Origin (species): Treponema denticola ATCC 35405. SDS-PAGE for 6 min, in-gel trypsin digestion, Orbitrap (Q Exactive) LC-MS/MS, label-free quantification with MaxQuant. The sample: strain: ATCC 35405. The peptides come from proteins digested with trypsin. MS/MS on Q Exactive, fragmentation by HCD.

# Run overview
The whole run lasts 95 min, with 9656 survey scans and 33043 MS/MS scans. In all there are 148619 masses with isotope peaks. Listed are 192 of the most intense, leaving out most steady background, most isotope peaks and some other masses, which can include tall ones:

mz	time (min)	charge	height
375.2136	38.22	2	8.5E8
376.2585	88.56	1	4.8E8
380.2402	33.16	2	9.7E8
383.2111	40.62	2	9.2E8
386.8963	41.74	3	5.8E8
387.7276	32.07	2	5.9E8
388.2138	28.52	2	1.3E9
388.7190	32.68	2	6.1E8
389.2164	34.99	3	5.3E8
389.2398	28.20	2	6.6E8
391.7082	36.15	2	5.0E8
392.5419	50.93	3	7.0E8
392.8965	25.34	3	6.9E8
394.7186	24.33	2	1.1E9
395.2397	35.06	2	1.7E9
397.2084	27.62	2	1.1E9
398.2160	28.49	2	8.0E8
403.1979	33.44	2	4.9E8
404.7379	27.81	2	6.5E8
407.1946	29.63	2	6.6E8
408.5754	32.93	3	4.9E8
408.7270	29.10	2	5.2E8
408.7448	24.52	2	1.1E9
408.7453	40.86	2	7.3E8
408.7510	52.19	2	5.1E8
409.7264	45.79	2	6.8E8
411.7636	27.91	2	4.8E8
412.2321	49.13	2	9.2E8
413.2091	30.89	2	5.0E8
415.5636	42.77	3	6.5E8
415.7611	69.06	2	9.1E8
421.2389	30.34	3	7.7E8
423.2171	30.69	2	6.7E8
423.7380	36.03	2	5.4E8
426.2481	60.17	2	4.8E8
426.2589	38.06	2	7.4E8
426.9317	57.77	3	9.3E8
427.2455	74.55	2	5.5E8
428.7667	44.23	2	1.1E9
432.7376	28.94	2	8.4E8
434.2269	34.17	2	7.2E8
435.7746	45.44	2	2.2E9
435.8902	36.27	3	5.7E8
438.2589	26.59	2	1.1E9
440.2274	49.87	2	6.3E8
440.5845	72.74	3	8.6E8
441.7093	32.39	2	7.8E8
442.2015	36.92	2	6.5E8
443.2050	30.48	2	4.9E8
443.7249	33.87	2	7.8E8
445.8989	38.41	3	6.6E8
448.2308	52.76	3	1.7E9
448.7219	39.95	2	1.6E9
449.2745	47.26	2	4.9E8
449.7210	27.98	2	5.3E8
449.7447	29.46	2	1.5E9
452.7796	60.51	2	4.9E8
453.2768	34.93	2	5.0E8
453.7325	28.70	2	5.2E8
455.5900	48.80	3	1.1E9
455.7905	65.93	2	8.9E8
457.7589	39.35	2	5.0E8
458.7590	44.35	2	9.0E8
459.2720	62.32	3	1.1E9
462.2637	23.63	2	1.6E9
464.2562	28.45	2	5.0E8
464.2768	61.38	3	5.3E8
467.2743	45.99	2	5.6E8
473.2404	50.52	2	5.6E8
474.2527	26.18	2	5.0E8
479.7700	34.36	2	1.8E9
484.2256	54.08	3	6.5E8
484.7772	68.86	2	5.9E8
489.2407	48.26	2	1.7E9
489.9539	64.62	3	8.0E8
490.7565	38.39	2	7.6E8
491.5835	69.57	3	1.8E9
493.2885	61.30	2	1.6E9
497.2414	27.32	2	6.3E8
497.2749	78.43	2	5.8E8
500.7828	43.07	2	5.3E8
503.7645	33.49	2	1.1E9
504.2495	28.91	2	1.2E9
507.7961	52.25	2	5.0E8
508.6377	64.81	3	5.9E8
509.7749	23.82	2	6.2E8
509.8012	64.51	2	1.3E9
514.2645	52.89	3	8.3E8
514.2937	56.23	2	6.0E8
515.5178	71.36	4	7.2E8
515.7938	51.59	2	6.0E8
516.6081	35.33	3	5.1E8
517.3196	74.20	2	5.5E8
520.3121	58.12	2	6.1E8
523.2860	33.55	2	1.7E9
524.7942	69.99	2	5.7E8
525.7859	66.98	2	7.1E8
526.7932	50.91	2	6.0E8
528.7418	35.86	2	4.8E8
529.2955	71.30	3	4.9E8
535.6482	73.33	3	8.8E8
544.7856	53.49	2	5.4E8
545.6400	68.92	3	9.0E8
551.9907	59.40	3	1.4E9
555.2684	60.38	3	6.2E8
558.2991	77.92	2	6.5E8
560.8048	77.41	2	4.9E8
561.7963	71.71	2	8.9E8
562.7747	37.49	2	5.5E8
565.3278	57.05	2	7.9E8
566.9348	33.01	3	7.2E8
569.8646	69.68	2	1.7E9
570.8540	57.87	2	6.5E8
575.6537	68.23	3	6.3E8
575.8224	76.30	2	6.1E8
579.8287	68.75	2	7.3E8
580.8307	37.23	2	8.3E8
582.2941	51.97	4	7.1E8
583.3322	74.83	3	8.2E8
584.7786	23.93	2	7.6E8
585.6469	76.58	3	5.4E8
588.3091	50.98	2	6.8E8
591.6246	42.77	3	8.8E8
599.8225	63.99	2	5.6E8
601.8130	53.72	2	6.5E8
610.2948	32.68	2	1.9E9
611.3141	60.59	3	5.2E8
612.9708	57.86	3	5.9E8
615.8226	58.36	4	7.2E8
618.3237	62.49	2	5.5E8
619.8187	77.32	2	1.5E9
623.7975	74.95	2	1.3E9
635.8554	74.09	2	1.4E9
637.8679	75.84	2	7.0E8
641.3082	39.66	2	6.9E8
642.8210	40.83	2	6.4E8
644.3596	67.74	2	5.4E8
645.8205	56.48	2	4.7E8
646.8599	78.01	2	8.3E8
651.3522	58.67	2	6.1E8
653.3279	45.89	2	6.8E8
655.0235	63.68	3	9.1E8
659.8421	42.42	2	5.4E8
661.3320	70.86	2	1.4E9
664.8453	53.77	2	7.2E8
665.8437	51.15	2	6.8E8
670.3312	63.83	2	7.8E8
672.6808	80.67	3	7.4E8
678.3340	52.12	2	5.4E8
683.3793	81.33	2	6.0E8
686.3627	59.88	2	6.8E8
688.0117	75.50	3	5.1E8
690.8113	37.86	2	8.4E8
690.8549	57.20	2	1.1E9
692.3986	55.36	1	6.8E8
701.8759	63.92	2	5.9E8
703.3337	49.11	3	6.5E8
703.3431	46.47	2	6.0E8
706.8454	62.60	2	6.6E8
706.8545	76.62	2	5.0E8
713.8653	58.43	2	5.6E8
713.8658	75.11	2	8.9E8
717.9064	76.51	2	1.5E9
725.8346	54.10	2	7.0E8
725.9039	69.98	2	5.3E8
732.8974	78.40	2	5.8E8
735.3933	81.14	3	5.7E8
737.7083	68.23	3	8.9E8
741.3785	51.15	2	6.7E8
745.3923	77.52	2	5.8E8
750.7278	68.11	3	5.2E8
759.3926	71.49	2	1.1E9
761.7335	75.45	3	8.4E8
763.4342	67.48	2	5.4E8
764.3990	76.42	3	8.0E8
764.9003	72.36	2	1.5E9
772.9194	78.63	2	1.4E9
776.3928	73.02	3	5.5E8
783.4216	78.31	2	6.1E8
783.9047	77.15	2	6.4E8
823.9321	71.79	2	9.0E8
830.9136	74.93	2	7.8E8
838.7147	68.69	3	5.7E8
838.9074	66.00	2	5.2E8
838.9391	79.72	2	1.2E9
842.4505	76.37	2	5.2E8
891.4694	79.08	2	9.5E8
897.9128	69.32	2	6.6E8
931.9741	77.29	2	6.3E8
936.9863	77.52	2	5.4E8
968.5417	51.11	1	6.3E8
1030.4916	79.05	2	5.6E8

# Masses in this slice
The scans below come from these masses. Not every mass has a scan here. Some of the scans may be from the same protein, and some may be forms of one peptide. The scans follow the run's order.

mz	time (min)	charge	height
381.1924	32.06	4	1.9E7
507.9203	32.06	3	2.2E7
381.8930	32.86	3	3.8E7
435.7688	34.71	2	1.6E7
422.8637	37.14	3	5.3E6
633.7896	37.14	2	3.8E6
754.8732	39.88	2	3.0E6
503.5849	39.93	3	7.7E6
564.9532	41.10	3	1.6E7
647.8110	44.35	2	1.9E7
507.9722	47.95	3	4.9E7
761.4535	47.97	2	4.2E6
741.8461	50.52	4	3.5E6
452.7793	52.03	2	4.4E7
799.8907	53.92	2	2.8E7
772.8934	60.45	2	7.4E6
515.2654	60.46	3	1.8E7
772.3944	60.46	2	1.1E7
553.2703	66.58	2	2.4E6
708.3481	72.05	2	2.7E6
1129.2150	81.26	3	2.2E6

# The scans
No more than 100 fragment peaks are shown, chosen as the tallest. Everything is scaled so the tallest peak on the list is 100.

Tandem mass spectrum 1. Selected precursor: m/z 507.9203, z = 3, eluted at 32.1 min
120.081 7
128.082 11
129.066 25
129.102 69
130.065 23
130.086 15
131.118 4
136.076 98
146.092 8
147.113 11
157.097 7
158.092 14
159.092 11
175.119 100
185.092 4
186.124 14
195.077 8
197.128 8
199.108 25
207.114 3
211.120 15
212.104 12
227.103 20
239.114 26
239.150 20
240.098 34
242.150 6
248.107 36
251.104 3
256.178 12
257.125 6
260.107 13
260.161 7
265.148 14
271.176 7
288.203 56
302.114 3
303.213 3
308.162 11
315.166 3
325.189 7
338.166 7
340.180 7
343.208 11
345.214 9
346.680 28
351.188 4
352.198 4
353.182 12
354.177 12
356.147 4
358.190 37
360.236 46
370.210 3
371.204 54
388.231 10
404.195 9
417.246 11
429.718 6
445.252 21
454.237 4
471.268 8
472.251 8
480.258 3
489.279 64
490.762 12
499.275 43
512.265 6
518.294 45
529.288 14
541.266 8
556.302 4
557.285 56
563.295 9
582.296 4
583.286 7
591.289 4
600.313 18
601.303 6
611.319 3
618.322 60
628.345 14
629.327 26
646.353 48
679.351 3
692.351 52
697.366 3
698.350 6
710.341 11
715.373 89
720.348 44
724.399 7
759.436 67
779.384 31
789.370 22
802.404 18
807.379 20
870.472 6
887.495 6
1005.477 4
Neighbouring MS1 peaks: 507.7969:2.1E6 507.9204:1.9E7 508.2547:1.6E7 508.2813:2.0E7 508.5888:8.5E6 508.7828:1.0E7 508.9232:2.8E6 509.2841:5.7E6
Candidate: VRDWYSPEEGKR (near certain)
Peak annotations: b2-NH3 2+ 120.081; imm(Y) 136.076; internal SP-CO 157.097; y1-NH3 158.092; imm(W) 159.092; y1 175.119; internal SP 185.092; internal GK 186.124; internal PE-CO 199.108; internal PE 227.103; b2-NH3 239.150; internal YS 251.104; b2 256.178; internal DW 302.114; y2 303.213; internal EGK 315.166; a3 343.208; b3-NH3 354.177; internal PEE 356.147; y6 2+ 358.190; y3 360.236; b3 371.204; b6 2+ 404.195; y4-H2O 471.268; y4-NH3 472.251; y4 489.279; a4 529.288; internal PEEGK 541.266; b4 557.285; y5-H2O 600.313; y5 618.322; a5 692.351; y6-H2O 697.366; y6-NH3 698.350; y6 715.373; b5 720.348; a6 779.384; b6-H2O 789.370; y7 802.404; b6 807.379

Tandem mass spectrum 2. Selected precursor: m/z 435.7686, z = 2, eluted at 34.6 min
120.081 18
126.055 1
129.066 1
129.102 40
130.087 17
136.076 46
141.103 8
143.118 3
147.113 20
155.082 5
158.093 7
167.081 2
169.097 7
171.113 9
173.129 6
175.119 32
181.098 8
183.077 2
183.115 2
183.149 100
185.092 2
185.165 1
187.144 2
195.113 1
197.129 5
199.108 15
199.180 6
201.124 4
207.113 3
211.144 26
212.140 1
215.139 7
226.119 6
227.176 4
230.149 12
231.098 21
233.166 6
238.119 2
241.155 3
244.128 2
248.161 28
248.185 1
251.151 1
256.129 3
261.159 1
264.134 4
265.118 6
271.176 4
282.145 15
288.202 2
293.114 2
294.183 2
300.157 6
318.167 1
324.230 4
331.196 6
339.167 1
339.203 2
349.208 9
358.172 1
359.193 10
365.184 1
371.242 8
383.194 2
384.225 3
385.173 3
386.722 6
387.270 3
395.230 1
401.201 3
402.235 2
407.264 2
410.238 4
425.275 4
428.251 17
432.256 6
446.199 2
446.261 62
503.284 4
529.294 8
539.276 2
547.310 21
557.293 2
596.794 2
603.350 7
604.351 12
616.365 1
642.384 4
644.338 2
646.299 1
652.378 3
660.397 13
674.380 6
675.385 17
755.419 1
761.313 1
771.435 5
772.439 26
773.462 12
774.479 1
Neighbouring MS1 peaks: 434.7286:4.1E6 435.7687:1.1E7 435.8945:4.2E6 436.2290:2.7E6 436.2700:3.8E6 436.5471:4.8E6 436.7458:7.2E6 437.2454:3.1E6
Candidate: PIITPTTK (near certain)
Peak annotations: y1-H2O 129.102; y1-NH3 130.087; y1 147.113; internal TP-CO 171.113; internal TP-H2O 181.098; a2 183.149; internal IT-CO 187.144; internal IT-H2O 197.129; internal TP 199.108; internal II-CO 199.180; b2 211.144; internal IT 215.139; internal II 227.176; y2-H2O 230.149; y2 248.161; internal TPT-H2O 282.145; internal TPT 300.157; b3 324.230; y3-H2O 331.196; y3 349.208; internal TPTT 401.201; b4-H2O 407.264; b4 425.275; y4-H2O 428.251; y4 446.261; y5-H2O 529.294; y5 547.310; y6-H2O 642.384; y6 660.397

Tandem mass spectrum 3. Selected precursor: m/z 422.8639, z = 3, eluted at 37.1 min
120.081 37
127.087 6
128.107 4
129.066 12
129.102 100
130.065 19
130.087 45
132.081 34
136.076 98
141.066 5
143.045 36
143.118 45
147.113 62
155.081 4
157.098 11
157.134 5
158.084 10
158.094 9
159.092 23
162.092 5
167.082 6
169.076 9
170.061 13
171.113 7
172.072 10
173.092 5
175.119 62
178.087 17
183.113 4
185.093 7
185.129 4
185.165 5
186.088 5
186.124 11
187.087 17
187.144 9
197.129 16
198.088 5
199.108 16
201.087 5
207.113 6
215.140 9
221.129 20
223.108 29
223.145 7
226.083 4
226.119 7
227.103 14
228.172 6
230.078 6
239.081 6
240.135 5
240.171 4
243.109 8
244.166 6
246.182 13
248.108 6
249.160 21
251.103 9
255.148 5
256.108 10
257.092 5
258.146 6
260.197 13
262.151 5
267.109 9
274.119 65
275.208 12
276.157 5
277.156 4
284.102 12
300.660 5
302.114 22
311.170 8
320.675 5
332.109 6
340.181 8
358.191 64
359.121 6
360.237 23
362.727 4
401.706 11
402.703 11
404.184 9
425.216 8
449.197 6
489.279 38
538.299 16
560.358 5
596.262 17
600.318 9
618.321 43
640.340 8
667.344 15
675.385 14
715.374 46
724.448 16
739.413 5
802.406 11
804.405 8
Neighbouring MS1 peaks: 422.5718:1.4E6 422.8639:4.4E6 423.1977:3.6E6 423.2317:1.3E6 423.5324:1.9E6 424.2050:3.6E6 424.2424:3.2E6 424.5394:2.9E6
Compared with scan 1, this peptide measures about 255.17 Da lighter. Shared peaks include scan 1's y1, y3, y4, y5, y6, y6 2+ and y7. Shifted by that mass: scan 1's b4 to 302.114 (b2 here).
Candidate: DWYSPEEGKR (near certain)
Peak annotations: imm(Y) 136.076; y1-NH3 158.094; imm(W) 159.092; y1 175.119; a2 274.119; b2-H2O 284.102; y5-H2O 2+ 300.660; b2 302.114; y6 2+ 358.191; y3 360.237; y7 2+ 401.706; y4 489.279; y5 618.321; y6 715.374; y7 802.406

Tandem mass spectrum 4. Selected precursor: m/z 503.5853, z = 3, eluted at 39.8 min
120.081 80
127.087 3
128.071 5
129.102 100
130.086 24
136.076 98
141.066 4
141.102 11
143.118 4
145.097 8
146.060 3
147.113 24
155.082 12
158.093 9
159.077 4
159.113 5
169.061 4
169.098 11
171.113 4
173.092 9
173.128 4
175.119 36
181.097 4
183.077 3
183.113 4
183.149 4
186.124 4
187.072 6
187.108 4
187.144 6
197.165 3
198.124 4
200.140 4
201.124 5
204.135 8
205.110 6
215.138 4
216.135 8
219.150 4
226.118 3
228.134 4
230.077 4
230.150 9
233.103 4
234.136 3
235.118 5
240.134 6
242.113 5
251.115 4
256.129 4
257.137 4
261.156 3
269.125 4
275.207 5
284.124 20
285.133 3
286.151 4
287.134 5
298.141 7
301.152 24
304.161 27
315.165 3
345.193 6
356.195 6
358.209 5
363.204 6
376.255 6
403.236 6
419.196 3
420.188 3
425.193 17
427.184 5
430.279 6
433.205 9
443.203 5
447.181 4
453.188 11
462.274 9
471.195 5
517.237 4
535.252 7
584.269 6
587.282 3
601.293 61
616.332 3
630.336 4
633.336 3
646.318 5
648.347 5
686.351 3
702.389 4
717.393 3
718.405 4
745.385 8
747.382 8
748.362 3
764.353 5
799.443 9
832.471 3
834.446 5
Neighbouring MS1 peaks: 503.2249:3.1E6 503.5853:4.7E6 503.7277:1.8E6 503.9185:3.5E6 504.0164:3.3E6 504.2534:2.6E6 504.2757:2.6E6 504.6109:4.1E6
Candidate: SKFVPGEYPAEER (near certain)
Peak annotations: imm(F) 120.081; internal PG-CO 127.087; imm(Y) 136.076; internal PA-CO 141.102; internal PG 155.082; y1-NH3 158.093; internal GE-CO 159.077; internal GE-H2O 169.061; internal PA 169.098; y1 175.119; internal GE 187.072; b2-H2O 198.124; b2 216.135; internal PGE 284.124; y2-H2O 286.151; y2-NH3 287.134; internal PAE 298.141; y5 2+ 301.152; y2 304.161; b3-H2O 345.193; b3 363.204; internal PAEE 427.184; y3 433.205; b4 462.274; y5-NH3 584.269; y5 601.293; a7 717.393; b7 745.385; y6 764.353

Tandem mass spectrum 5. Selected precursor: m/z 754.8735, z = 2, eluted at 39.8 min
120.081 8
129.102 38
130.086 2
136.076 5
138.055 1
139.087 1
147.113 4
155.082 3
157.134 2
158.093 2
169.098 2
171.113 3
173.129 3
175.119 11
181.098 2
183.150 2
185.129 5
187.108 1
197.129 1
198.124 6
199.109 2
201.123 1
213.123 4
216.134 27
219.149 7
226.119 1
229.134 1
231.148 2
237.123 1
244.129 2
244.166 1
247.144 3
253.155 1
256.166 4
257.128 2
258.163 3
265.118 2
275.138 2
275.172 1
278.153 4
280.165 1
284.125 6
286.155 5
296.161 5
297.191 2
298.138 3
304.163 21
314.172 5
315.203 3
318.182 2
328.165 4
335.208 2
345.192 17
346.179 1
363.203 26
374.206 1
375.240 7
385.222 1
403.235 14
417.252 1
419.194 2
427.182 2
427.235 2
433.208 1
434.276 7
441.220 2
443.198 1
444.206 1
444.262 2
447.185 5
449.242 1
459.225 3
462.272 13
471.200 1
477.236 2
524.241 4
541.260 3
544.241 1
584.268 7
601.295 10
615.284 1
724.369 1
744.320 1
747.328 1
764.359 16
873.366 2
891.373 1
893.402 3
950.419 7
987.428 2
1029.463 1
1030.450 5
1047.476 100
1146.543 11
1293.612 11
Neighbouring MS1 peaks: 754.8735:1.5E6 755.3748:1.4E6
Same neutral mass as scan 4, in a different charge state and at about the same time. The peaks in common include that scan's b2, b3, b4, y1, y2, y3, y5 and y6.
Candidate: SKFVPGEYPAEER (near certain)
Peak annotations: imm(F) 120.081; imm(Y) 136.076; internal PG 155.082; y1-NH3 158.093; internal PA 169.098; y1 175.119; internal VP 197.129; b2-H2O 198.124; b2-NH3 199.109; b2 216.134; internal FV-CO 219.149; internal FV 247.144; internal PGE 284.125; internal PAE 298.138; y2 304.163; a3 335.208; b3-H2O 345.192; b3-NH3 346.179; b3 363.203; internal KFV 375.240; internal PAEE 427.182; y3 433.208; a4 434.276; b4-H2O 444.262; internal PGEY 447.185; b4 462.272; y9 2+ 524.241; internal PGEYP 544.241; y5-NH3 584.268; y5 601.295; y6-NH3 747.328; y6 764.359; y7 893.402; y8 950.419; y9-H2O 1029.463; y9-NH3 1030.450; y9 1047.476; y10 1146.543; y11 1293.612

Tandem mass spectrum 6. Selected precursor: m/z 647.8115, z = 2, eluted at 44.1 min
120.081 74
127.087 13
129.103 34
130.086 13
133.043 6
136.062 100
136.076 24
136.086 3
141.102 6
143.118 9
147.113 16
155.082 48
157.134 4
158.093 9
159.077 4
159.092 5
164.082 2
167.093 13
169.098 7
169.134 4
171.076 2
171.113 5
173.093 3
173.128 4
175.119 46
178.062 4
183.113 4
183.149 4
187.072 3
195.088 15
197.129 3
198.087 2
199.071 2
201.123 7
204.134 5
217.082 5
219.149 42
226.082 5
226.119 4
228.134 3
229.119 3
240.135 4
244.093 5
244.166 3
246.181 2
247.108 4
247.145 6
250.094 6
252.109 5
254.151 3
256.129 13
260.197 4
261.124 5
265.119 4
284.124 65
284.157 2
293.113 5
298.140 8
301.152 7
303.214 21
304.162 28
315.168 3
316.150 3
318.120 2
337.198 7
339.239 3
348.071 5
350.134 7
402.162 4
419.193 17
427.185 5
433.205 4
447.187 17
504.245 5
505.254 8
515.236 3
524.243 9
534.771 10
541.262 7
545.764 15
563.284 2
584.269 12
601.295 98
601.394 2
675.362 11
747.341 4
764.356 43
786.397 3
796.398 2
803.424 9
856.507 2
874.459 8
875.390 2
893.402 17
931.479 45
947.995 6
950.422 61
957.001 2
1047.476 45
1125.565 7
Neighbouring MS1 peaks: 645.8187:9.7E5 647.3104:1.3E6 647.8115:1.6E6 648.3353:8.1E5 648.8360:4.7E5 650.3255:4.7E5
Candidate: FVPGEYPAEER isolated at M+1 (near certain)
Peak annotations: imm(F) 120.081; internal PG-CO 127.087; imm(Y) 136.076; internal PA-CO 141.102; internal PG 155.082; y1-NH3 158.093; internal GE-CO 159.077; internal PA 169.098; internal VP-CO 169.134; y1 175.119; internal GE 187.072; internal VP 197.129; a2 219.149; b2 247.145; internal VPG 254.151; internal YP 261.124; internal EY-CO 265.119; internal PGE 284.124; internal EY 293.113; internal PAE 298.140; y5 2+ 301.152; y2 304.162; internal GEY 350.134; internal PAEE 427.185; y3 433.205; internal PGEY 447.187; y4 504.245; y4 M+1 505.254; y9-H2O 2+ 515.236; y9 2+ 524.243; y5-NH3 584.269; y5 601.295; y6 764.356; y7-H2O 875.390; y7 893.402; y8 950.422; y9 1047.476

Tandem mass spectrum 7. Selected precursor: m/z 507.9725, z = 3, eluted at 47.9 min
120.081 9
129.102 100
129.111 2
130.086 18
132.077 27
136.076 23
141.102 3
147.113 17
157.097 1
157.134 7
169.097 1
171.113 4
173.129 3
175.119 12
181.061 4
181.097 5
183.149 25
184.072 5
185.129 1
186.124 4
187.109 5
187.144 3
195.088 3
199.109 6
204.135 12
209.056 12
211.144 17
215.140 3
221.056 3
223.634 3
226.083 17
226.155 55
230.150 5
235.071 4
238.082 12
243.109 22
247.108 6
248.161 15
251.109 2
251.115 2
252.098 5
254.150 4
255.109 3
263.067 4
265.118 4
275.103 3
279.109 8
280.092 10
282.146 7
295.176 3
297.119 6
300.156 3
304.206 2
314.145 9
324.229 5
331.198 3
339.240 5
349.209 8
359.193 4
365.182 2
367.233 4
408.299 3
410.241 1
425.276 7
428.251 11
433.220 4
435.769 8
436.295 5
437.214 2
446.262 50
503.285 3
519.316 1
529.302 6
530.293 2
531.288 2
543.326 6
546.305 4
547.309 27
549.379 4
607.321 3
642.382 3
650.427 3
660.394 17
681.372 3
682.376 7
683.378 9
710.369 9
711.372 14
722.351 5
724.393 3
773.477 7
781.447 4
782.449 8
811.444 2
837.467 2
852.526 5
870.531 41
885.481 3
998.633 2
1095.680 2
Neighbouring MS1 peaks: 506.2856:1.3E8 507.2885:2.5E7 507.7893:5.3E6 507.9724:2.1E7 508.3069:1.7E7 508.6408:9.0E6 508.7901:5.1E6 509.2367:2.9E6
Relative to scan 2, the neutral mass is about 651.37 Da heavier. Shared peaks include that scan's y1, y2, y3, y4, y5 and y6.
Candidate: NQALPKPIITPTTK (near certain)
Peak annotations: y1-H2O 129.102; y1-NH3 130.086; y1 147.113; y4 2+ 223.634; b2-NH3 226.083; y2-H2O 230.150; b2 243.109; y2 248.161; internal TPT-H2O 282.146; b3-NH3 297.119; internal TPT 300.156; b3 314.145; internal PII 324.229; y3-H2O 331.198; internal LPK 339.240; y3 349.209; internal QALP 410.241; internal PIIT 425.276; y4-H2O 428.251; y8 2+ 435.769; internal LPKP 436.295; y4 446.262; y5-H2O 529.302; y5 547.309; internal PKPII 549.379; y6-H2O 642.382; internal PKPIIT 650.427; y6 660.394; y7 773.477; y8-H2O 852.526; y8 870.531; y9 998.633; y10 1095.680

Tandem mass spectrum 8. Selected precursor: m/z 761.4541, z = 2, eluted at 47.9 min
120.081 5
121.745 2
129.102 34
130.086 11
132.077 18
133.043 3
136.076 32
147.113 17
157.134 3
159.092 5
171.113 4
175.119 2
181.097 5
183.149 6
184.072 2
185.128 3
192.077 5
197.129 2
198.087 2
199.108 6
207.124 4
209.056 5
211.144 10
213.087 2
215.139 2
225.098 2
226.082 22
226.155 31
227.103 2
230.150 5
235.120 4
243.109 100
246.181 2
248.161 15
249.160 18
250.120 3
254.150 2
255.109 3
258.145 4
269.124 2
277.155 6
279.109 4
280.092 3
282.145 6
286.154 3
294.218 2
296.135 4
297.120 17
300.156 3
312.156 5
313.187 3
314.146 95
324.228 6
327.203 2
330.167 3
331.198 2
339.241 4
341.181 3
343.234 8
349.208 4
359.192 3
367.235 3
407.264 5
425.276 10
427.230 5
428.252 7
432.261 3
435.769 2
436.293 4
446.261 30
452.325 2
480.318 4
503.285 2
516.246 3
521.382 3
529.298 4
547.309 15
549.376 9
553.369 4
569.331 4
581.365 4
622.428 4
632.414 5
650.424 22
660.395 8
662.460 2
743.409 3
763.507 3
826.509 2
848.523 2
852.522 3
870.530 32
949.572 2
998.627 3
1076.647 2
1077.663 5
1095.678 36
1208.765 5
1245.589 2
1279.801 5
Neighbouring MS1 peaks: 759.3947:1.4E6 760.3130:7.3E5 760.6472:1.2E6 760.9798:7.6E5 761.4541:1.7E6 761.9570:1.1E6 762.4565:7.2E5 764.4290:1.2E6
Same neutral mass as scan 7, in a different charge state and at about the same time. Recurring here: that scan's y3, y4, y5, y6, y8, y8 2+, y9 and y10.
Candidate: NQALPKPIITPTTK (near certain)
Peak annotations: y1-H2O 129.102; y1-NH3 130.086; y1 147.113; internal AL-CO 157.134; internal TP-CO 171.113; internal TP-H2O 181.097; internal LP-CO 183.149; internal AL 185.128; internal IT-H2O 197.129; internal TP 199.108; internal LP 211.144; internal IT 215.139; b2-H2O 225.098; b2-NH3 226.082; internal PK 226.155; y2-H2O 230.150; b2 243.109; y2 248.161; internal TPT-H2O 282.145; a3 286.154; b3-H2O 296.135; b3-NH3 297.120; internal TPT 300.156; internal QAL 313.187; b3 314.146; internal PII 324.228; y3-H2O 331.198; internal LPK 339.241; y3 349.208; internal PIIT 425.276; b4 427.230; y4-H2O 428.252; y8 2+ 435.769; internal LPKP 436.293; y4 446.261; internal KPII 452.325; y5-H2O 529.298; y5 547.309; internal PKPII 549.376; internal PKPIIT 650.424; y6 660.395; y8-H2O 852.522; y8 870.530; y9 998.627; b10 1076.647; y10-H2O 1077.663; y10 1095.678; y11 1208.765; y12 1279.801

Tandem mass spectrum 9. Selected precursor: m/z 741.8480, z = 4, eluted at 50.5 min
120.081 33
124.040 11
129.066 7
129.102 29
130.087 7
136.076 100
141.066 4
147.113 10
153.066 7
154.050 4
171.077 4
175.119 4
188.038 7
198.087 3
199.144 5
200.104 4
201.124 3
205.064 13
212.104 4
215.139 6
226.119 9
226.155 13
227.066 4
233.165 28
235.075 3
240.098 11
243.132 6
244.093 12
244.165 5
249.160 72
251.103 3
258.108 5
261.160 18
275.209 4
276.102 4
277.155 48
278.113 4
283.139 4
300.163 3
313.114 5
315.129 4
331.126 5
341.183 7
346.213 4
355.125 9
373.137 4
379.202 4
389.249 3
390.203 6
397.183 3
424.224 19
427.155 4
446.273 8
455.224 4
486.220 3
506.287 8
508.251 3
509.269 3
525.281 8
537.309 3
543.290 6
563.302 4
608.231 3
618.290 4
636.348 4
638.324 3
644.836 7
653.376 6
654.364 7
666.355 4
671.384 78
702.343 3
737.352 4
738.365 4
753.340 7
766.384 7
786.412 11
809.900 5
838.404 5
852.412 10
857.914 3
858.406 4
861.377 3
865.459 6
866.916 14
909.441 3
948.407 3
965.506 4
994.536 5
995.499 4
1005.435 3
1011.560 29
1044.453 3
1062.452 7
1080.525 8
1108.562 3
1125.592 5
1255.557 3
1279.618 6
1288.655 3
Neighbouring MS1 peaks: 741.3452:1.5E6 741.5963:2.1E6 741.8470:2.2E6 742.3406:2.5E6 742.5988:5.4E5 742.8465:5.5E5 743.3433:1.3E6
Candidate: unidentified
Seems to contain ions of: GM(+15.99)AQDIVDEYGAAK (2+), giving y1 147.113; b2 205.064; b3 276.102; y5 509.269; y7 753.340; y8 852.412; y10 1080.525; y12 1279.618

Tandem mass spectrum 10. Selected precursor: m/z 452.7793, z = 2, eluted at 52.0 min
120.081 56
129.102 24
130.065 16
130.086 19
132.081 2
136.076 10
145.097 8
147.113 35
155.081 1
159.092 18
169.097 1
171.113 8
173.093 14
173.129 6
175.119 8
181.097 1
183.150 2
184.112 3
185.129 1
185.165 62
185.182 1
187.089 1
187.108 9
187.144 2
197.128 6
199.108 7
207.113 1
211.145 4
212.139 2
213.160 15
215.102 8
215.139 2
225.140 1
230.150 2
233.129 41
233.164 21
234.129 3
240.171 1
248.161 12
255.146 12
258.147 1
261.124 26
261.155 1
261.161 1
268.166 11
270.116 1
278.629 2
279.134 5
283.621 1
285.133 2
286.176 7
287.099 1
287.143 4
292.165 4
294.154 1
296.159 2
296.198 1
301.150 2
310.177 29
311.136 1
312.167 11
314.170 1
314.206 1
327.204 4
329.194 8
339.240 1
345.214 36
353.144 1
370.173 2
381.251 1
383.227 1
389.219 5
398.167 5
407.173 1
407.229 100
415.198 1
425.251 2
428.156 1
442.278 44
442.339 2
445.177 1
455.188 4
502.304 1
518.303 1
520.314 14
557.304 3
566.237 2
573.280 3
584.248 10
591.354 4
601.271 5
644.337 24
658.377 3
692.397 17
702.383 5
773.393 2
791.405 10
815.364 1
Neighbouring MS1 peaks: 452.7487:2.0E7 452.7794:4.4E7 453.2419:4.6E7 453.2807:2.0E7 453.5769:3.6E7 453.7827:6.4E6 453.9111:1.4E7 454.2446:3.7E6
Candidate: VLTALPYK (near certain)
Peak annotations: y1-H2O 129.102; y1-NH3 130.086; imm(Y) 136.076; y1 147.113; a2 185.165; b2 213.160; internal LTA-H2O 268.166; internal LTA 286.176; y2-H2O 292.165; b3-H2O 296.198; y2 310.177; b3 314.206; internal TALP 383.227; y3-H2O 389.219; y3 407.229; y4-H2O 502.304; y4 520.314; y5 591.354; y6 692.397
Probably co-isolated: KGDNWVDVVPTK (3+), giving y2 248.161; b3 301.150; y3 345.214; b5 601.271; y6 658.377; b7 815.364

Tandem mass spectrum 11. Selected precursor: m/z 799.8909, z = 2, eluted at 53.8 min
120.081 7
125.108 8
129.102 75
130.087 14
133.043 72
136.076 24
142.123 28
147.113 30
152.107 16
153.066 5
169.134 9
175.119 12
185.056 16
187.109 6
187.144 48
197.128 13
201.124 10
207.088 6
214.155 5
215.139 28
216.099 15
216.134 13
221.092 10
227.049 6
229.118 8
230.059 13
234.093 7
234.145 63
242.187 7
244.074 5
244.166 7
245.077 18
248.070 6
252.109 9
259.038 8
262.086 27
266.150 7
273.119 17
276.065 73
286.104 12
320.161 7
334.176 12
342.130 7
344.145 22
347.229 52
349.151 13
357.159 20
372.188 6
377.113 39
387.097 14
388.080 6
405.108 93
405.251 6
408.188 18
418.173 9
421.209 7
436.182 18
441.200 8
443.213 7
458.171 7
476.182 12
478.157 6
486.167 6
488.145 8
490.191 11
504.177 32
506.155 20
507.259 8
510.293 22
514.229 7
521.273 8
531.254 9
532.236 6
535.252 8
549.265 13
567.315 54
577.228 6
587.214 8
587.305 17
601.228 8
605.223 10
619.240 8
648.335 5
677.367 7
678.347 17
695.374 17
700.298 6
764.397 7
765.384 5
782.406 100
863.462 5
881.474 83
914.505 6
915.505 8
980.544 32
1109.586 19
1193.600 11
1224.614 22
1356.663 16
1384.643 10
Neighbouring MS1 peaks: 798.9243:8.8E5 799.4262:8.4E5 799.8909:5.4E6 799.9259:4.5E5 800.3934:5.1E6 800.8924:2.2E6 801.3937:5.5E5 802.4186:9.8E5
Candidate: LTC(+57.02)DEVVSQGYLSK (near certain)
Peak annotations: y1-H2O 129.102; y1-NH3 130.087; imm(C(cam)) 133.043; imm(Y) 136.076; y1 147.113; internal VS 187.109; a2 187.144; b2-H2O 197.128; internal LS 201.124; b2 215.139; internal SQ 216.099; y2-H2O 216.134; internal GY 221.092; internal EV 229.118; y2 234.145; internal TC(+57.02)-H2O 244.074; internal DE 245.077; internal C(+57.02)D-CO 248.070; internal TC(+57.02) 262.086; internal SQG 273.119; internal C(+57.02)D 276.065; internal GYL 334.176; internal DEV 344.145; y3 347.229; internal QGY 349.151; b3-H2O 357.159; internal VSQG 372.188; internal TC(+57.02)D 377.113; internal C(+57.02)DE-H2O 387.097; internal C(+57.02)DE 405.108; internal GYLS 421.209; internal SQGY 436.182; internal DEVV 443.213; internal C(+57.02)DEV 504.177; internal TC(+57.02)DE 506.155; y4 510.293; y5 567.315; b5-H2O 601.228; b5 619.240; y6-H2O 677.367; y6-NH3 678.347; y6 695.374; b6-H2O 700.298; y7-H2O 764.397; y7-NH3 765.384; y7 782.406; y8-H2O 863.462; y8 881.474; y9 980.544; y10 1109.586; y11 1224.614; y12 1384.643

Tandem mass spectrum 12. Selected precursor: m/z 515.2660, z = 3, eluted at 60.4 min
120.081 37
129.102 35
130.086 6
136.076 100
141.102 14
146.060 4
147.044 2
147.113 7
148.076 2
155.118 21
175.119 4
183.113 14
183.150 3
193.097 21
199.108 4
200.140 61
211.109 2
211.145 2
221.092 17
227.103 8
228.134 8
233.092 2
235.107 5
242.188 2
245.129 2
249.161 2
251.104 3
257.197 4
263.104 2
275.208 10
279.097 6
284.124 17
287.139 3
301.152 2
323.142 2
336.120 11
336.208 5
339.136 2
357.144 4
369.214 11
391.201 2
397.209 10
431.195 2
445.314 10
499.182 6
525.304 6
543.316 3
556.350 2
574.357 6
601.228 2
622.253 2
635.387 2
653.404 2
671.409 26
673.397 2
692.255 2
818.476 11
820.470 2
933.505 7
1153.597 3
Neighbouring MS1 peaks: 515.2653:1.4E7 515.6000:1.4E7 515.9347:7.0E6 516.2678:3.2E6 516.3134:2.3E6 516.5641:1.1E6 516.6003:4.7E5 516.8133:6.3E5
Candidate: NIYGYDFPEGLKK (near certain)
Peak annotations: imm(F) 120.081; y1-H2O 129.102; y1-NH3 130.086; imm(Y) 136.076; y1 147.113; internal YG-CO 193.097; internal PE-CO 199.108; a2 200.140; b2-NH3 211.109; internal YG 221.092; internal PE 227.103; b2 228.134; internal DF-CO 235.107; internal LK 242.188; internal FP 245.129; internal YD-CO 251.104; y2-H2O 257.197; internal DF 263.104; y2 275.208; internal YD 279.097; internal PEG 284.124; internal GYD 336.120; y6 2+ 336.208; b3 391.201; internal PEGL 397.209; b4-NH3 431.195; y4 445.314; internal YGYD 499.182; internal PEGLK 525.304; y5-H2O 556.350; y5 574.357; y6-H2O 653.404; y6 671.409; y7 818.476; y8 933.505; y10 1153.597

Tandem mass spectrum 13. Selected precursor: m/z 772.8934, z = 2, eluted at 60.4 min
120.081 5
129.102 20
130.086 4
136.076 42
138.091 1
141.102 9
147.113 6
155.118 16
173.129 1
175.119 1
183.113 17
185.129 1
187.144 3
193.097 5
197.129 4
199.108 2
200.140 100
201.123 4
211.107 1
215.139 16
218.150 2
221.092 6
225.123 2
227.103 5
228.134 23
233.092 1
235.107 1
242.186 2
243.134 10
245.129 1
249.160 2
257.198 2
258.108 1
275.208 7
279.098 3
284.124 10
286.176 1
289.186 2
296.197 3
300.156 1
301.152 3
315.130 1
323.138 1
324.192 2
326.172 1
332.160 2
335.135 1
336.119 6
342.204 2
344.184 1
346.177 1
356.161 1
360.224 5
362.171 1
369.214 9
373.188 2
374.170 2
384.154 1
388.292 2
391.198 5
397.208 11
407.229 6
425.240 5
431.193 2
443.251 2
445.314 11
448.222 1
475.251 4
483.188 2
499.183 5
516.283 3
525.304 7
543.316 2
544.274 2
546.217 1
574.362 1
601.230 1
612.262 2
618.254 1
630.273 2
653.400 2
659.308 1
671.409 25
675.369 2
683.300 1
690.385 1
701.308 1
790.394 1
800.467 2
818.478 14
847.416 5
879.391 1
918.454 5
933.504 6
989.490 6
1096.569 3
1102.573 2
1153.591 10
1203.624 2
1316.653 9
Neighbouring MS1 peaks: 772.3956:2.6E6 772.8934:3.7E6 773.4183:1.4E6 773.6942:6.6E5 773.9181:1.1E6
Candidate: NIYGYDFPEGLKK isolated at M+1 (near certain)
Peak annotations: imm(F) 120.081; y1-H2O 129.102; y1-NH3 130.086; imm(Y) 136.076; y1 147.113; internal YG-CO 193.097; internal PE-CO 199.108; a2 200.140; b2-NH3 211.107; internal YG 221.092; internal PE 227.103; b2 228.134; internal LK 242.186; internal FP 245.129; y2-H2O 257.198; y2 275.208; internal YD 279.098; internal PEG 284.124; internal EGL 300.156; internal GYD 336.119; b3-H2O 373.188; b3-NH3 374.170; internal YGY 384.154; y3 388.292; b3 391.198; internal PEGL 397.208; b4-NH3 431.193; y4 445.314; b4 448.222; internal GYDF 483.188; internal YGYD 499.183; internal PEGLK 525.304; y5 574.362; y6-H2O 653.400; y6 671.409; y7-H2O 800.467; y7 818.478; y8 933.504; y9 1096.569; y10 1153.591; y11 1316.653

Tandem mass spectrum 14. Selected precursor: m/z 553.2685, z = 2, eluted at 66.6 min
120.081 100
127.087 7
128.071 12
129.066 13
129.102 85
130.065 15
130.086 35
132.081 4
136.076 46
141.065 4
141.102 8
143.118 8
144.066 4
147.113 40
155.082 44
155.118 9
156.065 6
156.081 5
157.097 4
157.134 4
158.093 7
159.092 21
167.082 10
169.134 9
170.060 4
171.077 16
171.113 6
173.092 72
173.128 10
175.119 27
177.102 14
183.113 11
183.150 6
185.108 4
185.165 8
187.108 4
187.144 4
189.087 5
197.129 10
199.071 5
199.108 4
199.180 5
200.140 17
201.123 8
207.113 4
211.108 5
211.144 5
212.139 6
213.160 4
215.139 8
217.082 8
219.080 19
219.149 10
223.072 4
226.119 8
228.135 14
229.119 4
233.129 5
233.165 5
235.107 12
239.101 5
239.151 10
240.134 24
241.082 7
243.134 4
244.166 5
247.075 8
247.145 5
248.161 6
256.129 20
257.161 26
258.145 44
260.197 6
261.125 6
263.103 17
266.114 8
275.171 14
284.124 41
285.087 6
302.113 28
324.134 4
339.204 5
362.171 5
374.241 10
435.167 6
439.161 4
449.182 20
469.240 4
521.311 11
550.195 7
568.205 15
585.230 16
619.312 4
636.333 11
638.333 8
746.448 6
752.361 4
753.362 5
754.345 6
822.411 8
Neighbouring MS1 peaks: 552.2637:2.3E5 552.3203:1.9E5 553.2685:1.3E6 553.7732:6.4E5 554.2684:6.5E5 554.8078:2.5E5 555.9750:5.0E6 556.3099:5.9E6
Candidate: (+26.02)-EQWDFVQK (very likely)
Peak annotations: imm(F) 120.081; a1 128.071; y1-H2O 129.102; y1-NH3 130.086; y1 147.113; b1 156.065; imm(W) 159.092; a2 256.129; y2-H2O 257.161; y2-NH3 258.145; b2-H2O 266.114; y2 275.171; b2 284.124; internal DFV 362.171; y3 374.241; internal WDF 449.182; y4 521.311; b4-NH3 568.205; b4 585.230; y5-NH3 619.312; y5 636.333; y6 822.411

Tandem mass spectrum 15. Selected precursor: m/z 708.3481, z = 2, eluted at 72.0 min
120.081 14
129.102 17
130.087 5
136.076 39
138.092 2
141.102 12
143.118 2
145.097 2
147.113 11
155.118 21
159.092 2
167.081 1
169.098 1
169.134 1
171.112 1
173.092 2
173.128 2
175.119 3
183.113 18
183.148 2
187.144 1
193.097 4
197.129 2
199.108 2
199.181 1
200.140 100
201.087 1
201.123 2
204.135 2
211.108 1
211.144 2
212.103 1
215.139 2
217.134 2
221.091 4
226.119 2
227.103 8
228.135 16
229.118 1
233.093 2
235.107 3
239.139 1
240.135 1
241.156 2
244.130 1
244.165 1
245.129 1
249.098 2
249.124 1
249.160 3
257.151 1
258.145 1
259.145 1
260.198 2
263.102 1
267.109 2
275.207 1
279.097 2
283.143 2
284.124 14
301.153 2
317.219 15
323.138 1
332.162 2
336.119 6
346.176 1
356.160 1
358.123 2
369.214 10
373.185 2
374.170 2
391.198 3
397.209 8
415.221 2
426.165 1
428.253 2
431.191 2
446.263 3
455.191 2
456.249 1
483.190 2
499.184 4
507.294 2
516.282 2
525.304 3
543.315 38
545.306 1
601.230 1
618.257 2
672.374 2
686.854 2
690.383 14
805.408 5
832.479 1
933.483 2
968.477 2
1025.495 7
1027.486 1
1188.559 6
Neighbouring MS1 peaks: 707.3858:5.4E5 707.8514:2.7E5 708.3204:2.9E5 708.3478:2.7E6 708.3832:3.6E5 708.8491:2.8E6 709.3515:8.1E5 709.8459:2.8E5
Against scan 12, the neutral mass is about 128.09 Da lighter. The peaks in common include that scan's b2, b3 and y1. Moved by the same mass: that scan's y4 to 317.219 (y3 here), y5 to 446.263 (y4 here), y6 to 543.315 (y5 here), y7 to 690.383 (y6 here), y8 to 805.408 (y7 here).
Candidate: NIYGYDFPEGLK (near certain)
Peak annotations: imm(F) 120.081; y1-H2O 129.102; y1-NH3 130.087; imm(Y) 136.076; internal GL-CO 143.118; y1 147.113; internal GL 171.112; internal YG-CO 193.097; internal PE-CO 199.108; a2 200.140; b2-NH3 211.108; internal FP-CO 217.134; internal YG 221.091; internal PE 227.103; b2 228.135; internal DF-CO 235.107; internal FP 245.129; y2 260.198; internal DF 263.102; internal YD 279.097; internal PEG 284.124; y3 317.219; internal GYD 336.119; b3-H2O 373.185; b3-NH3 374.170; b3 391.198; internal PEGL 397.209; internal YDF 426.165; y4-H2O 428.253; b4-NH3 431.191; y4 446.263; internal GYDF 483.190; internal YGYD 499.184; y5-H2O 525.304; y5 543.315; y6-H2O 672.374; y6 690.383; y7 805.408; y8 968.477; y9 1025.495; y10 1188.559

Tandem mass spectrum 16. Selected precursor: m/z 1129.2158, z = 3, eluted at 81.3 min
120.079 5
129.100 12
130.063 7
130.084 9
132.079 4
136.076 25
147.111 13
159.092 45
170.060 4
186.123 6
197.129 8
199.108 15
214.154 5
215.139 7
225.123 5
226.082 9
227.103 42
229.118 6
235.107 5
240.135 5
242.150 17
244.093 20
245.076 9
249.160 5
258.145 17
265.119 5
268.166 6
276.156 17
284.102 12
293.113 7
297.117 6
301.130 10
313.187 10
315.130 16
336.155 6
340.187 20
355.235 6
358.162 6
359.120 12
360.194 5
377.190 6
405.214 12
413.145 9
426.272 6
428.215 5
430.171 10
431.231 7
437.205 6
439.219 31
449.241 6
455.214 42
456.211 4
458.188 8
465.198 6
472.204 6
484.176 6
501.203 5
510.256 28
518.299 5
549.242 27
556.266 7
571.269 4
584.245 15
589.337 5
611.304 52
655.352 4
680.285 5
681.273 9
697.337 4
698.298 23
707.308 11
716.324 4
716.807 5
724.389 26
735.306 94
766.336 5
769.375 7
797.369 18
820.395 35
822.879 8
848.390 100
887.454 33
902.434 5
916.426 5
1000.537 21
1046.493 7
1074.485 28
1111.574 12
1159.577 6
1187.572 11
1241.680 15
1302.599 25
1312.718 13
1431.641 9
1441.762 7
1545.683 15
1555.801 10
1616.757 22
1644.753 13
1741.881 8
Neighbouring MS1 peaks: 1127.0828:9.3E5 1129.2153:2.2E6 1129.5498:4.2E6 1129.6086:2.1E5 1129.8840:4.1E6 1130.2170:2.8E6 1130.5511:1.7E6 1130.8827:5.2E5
Candidate: GYRGDGEIPELDENVWNEAIQLYITAYEK (near certain)
Peak annotations: y1-NH3 130.084; imm(Y) 136.076; y1 147.111; imm(W) 159.092; internal IT-H2O 197.129; internal PE-CO 199.108; internal IQ-CO 214.154; internal IT 215.139; internal EN-H2O 226.082; internal PE 227.103; internal LD 229.118; internal AY 235.107; internal IQ 242.150; internal EN 244.093; internal DE 245.076; y2-H2O 258.145; internal YE-CO 265.119; y2 276.156; internal YE 293.113; internal WN 301.130; internal AIQ 313.187; internal NEA 315.130; internal TAY 336.155; internal EIP 340.187; internal IQL 355.235; internal ELD 358.162; internal DEN 359.120; b3 377.190; internal QLY 405.214; internal AIQL 426.272; internal NEAI 428.215; internal WNE 430.171; y3 439.219; internal YITA 449.241; internal PELD 455.214; internal DENV 458.188; internal TAYE 465.198; internal LDEN 472.204; y4 510.256; internal IQLY 518.299; b5 549.242; y5 611.304; internal PELDEN 698.298; a7 707.308; b13 2+ 716.324; y6 724.389; b7 735.306; a8 820.395; b15 2+ 822.879; b8 848.390; y7 887.454; y8 1000.537; a10 1046.493; b10 1074.485; y9-NH3 1111.574; a11 1159.577; b11 1187.572; y10 1241.680; b12 1302.599; y11 1312.718; b13 1431.641; y12 1441.762; b14 1545.683; y13 1555.801; a15 1616.757; b15 1644.753; y14 1741.881

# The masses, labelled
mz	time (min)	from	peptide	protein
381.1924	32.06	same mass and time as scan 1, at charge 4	VRDWYSPEEGKR	purC
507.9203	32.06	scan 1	VRDWYSPEEGKR	purC
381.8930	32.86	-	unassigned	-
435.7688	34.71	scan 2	PIITPTTK	purC
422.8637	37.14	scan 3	DWYSPEEGKR	purC
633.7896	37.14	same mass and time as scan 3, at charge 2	DWYSPEEGKR	purC
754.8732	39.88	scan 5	SKFVPGEYPAEER	purC
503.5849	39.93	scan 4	SKFVPGEYPAEER	purC
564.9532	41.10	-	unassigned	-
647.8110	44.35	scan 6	FVPGEYPAEER isolated at M+1	purC
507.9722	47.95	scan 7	NQALPKPIITPTTK	purC
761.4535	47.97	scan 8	NQALPKPIITPTTK	purC
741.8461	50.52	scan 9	unassigned	-
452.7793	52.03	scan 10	VLTALPYK	purC
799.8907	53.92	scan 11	LTC(+57.02)DEVVSQGYLSK	purC
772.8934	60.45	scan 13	NIYGYDFPEGLKK isolated at M+1	purC
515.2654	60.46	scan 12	NIYGYDFPEGLKK	purC
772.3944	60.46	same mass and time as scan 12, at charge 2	NIYGYDFPEGLKK	purC
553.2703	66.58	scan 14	(+26.02)-EQWDFVQK	purC
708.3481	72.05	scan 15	NIYGYDFPEGLK	purC
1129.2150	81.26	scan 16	GYRGDGEIPELDENVWNEAIQLYITAYEK	purC

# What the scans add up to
- Scans 1, 2, 3, 4, 5, 6, 7, 8, 10, 11, 12, 13, 14, 15 and 16: 12 peptides of Phosphoribosylaminoimidazole-succinocarboxamide synthase (purC, Q73PW0). These scans cover residues 23-34, 48-55, 123-149, 159-180, 261-289 and 293-305 of its 316 residues.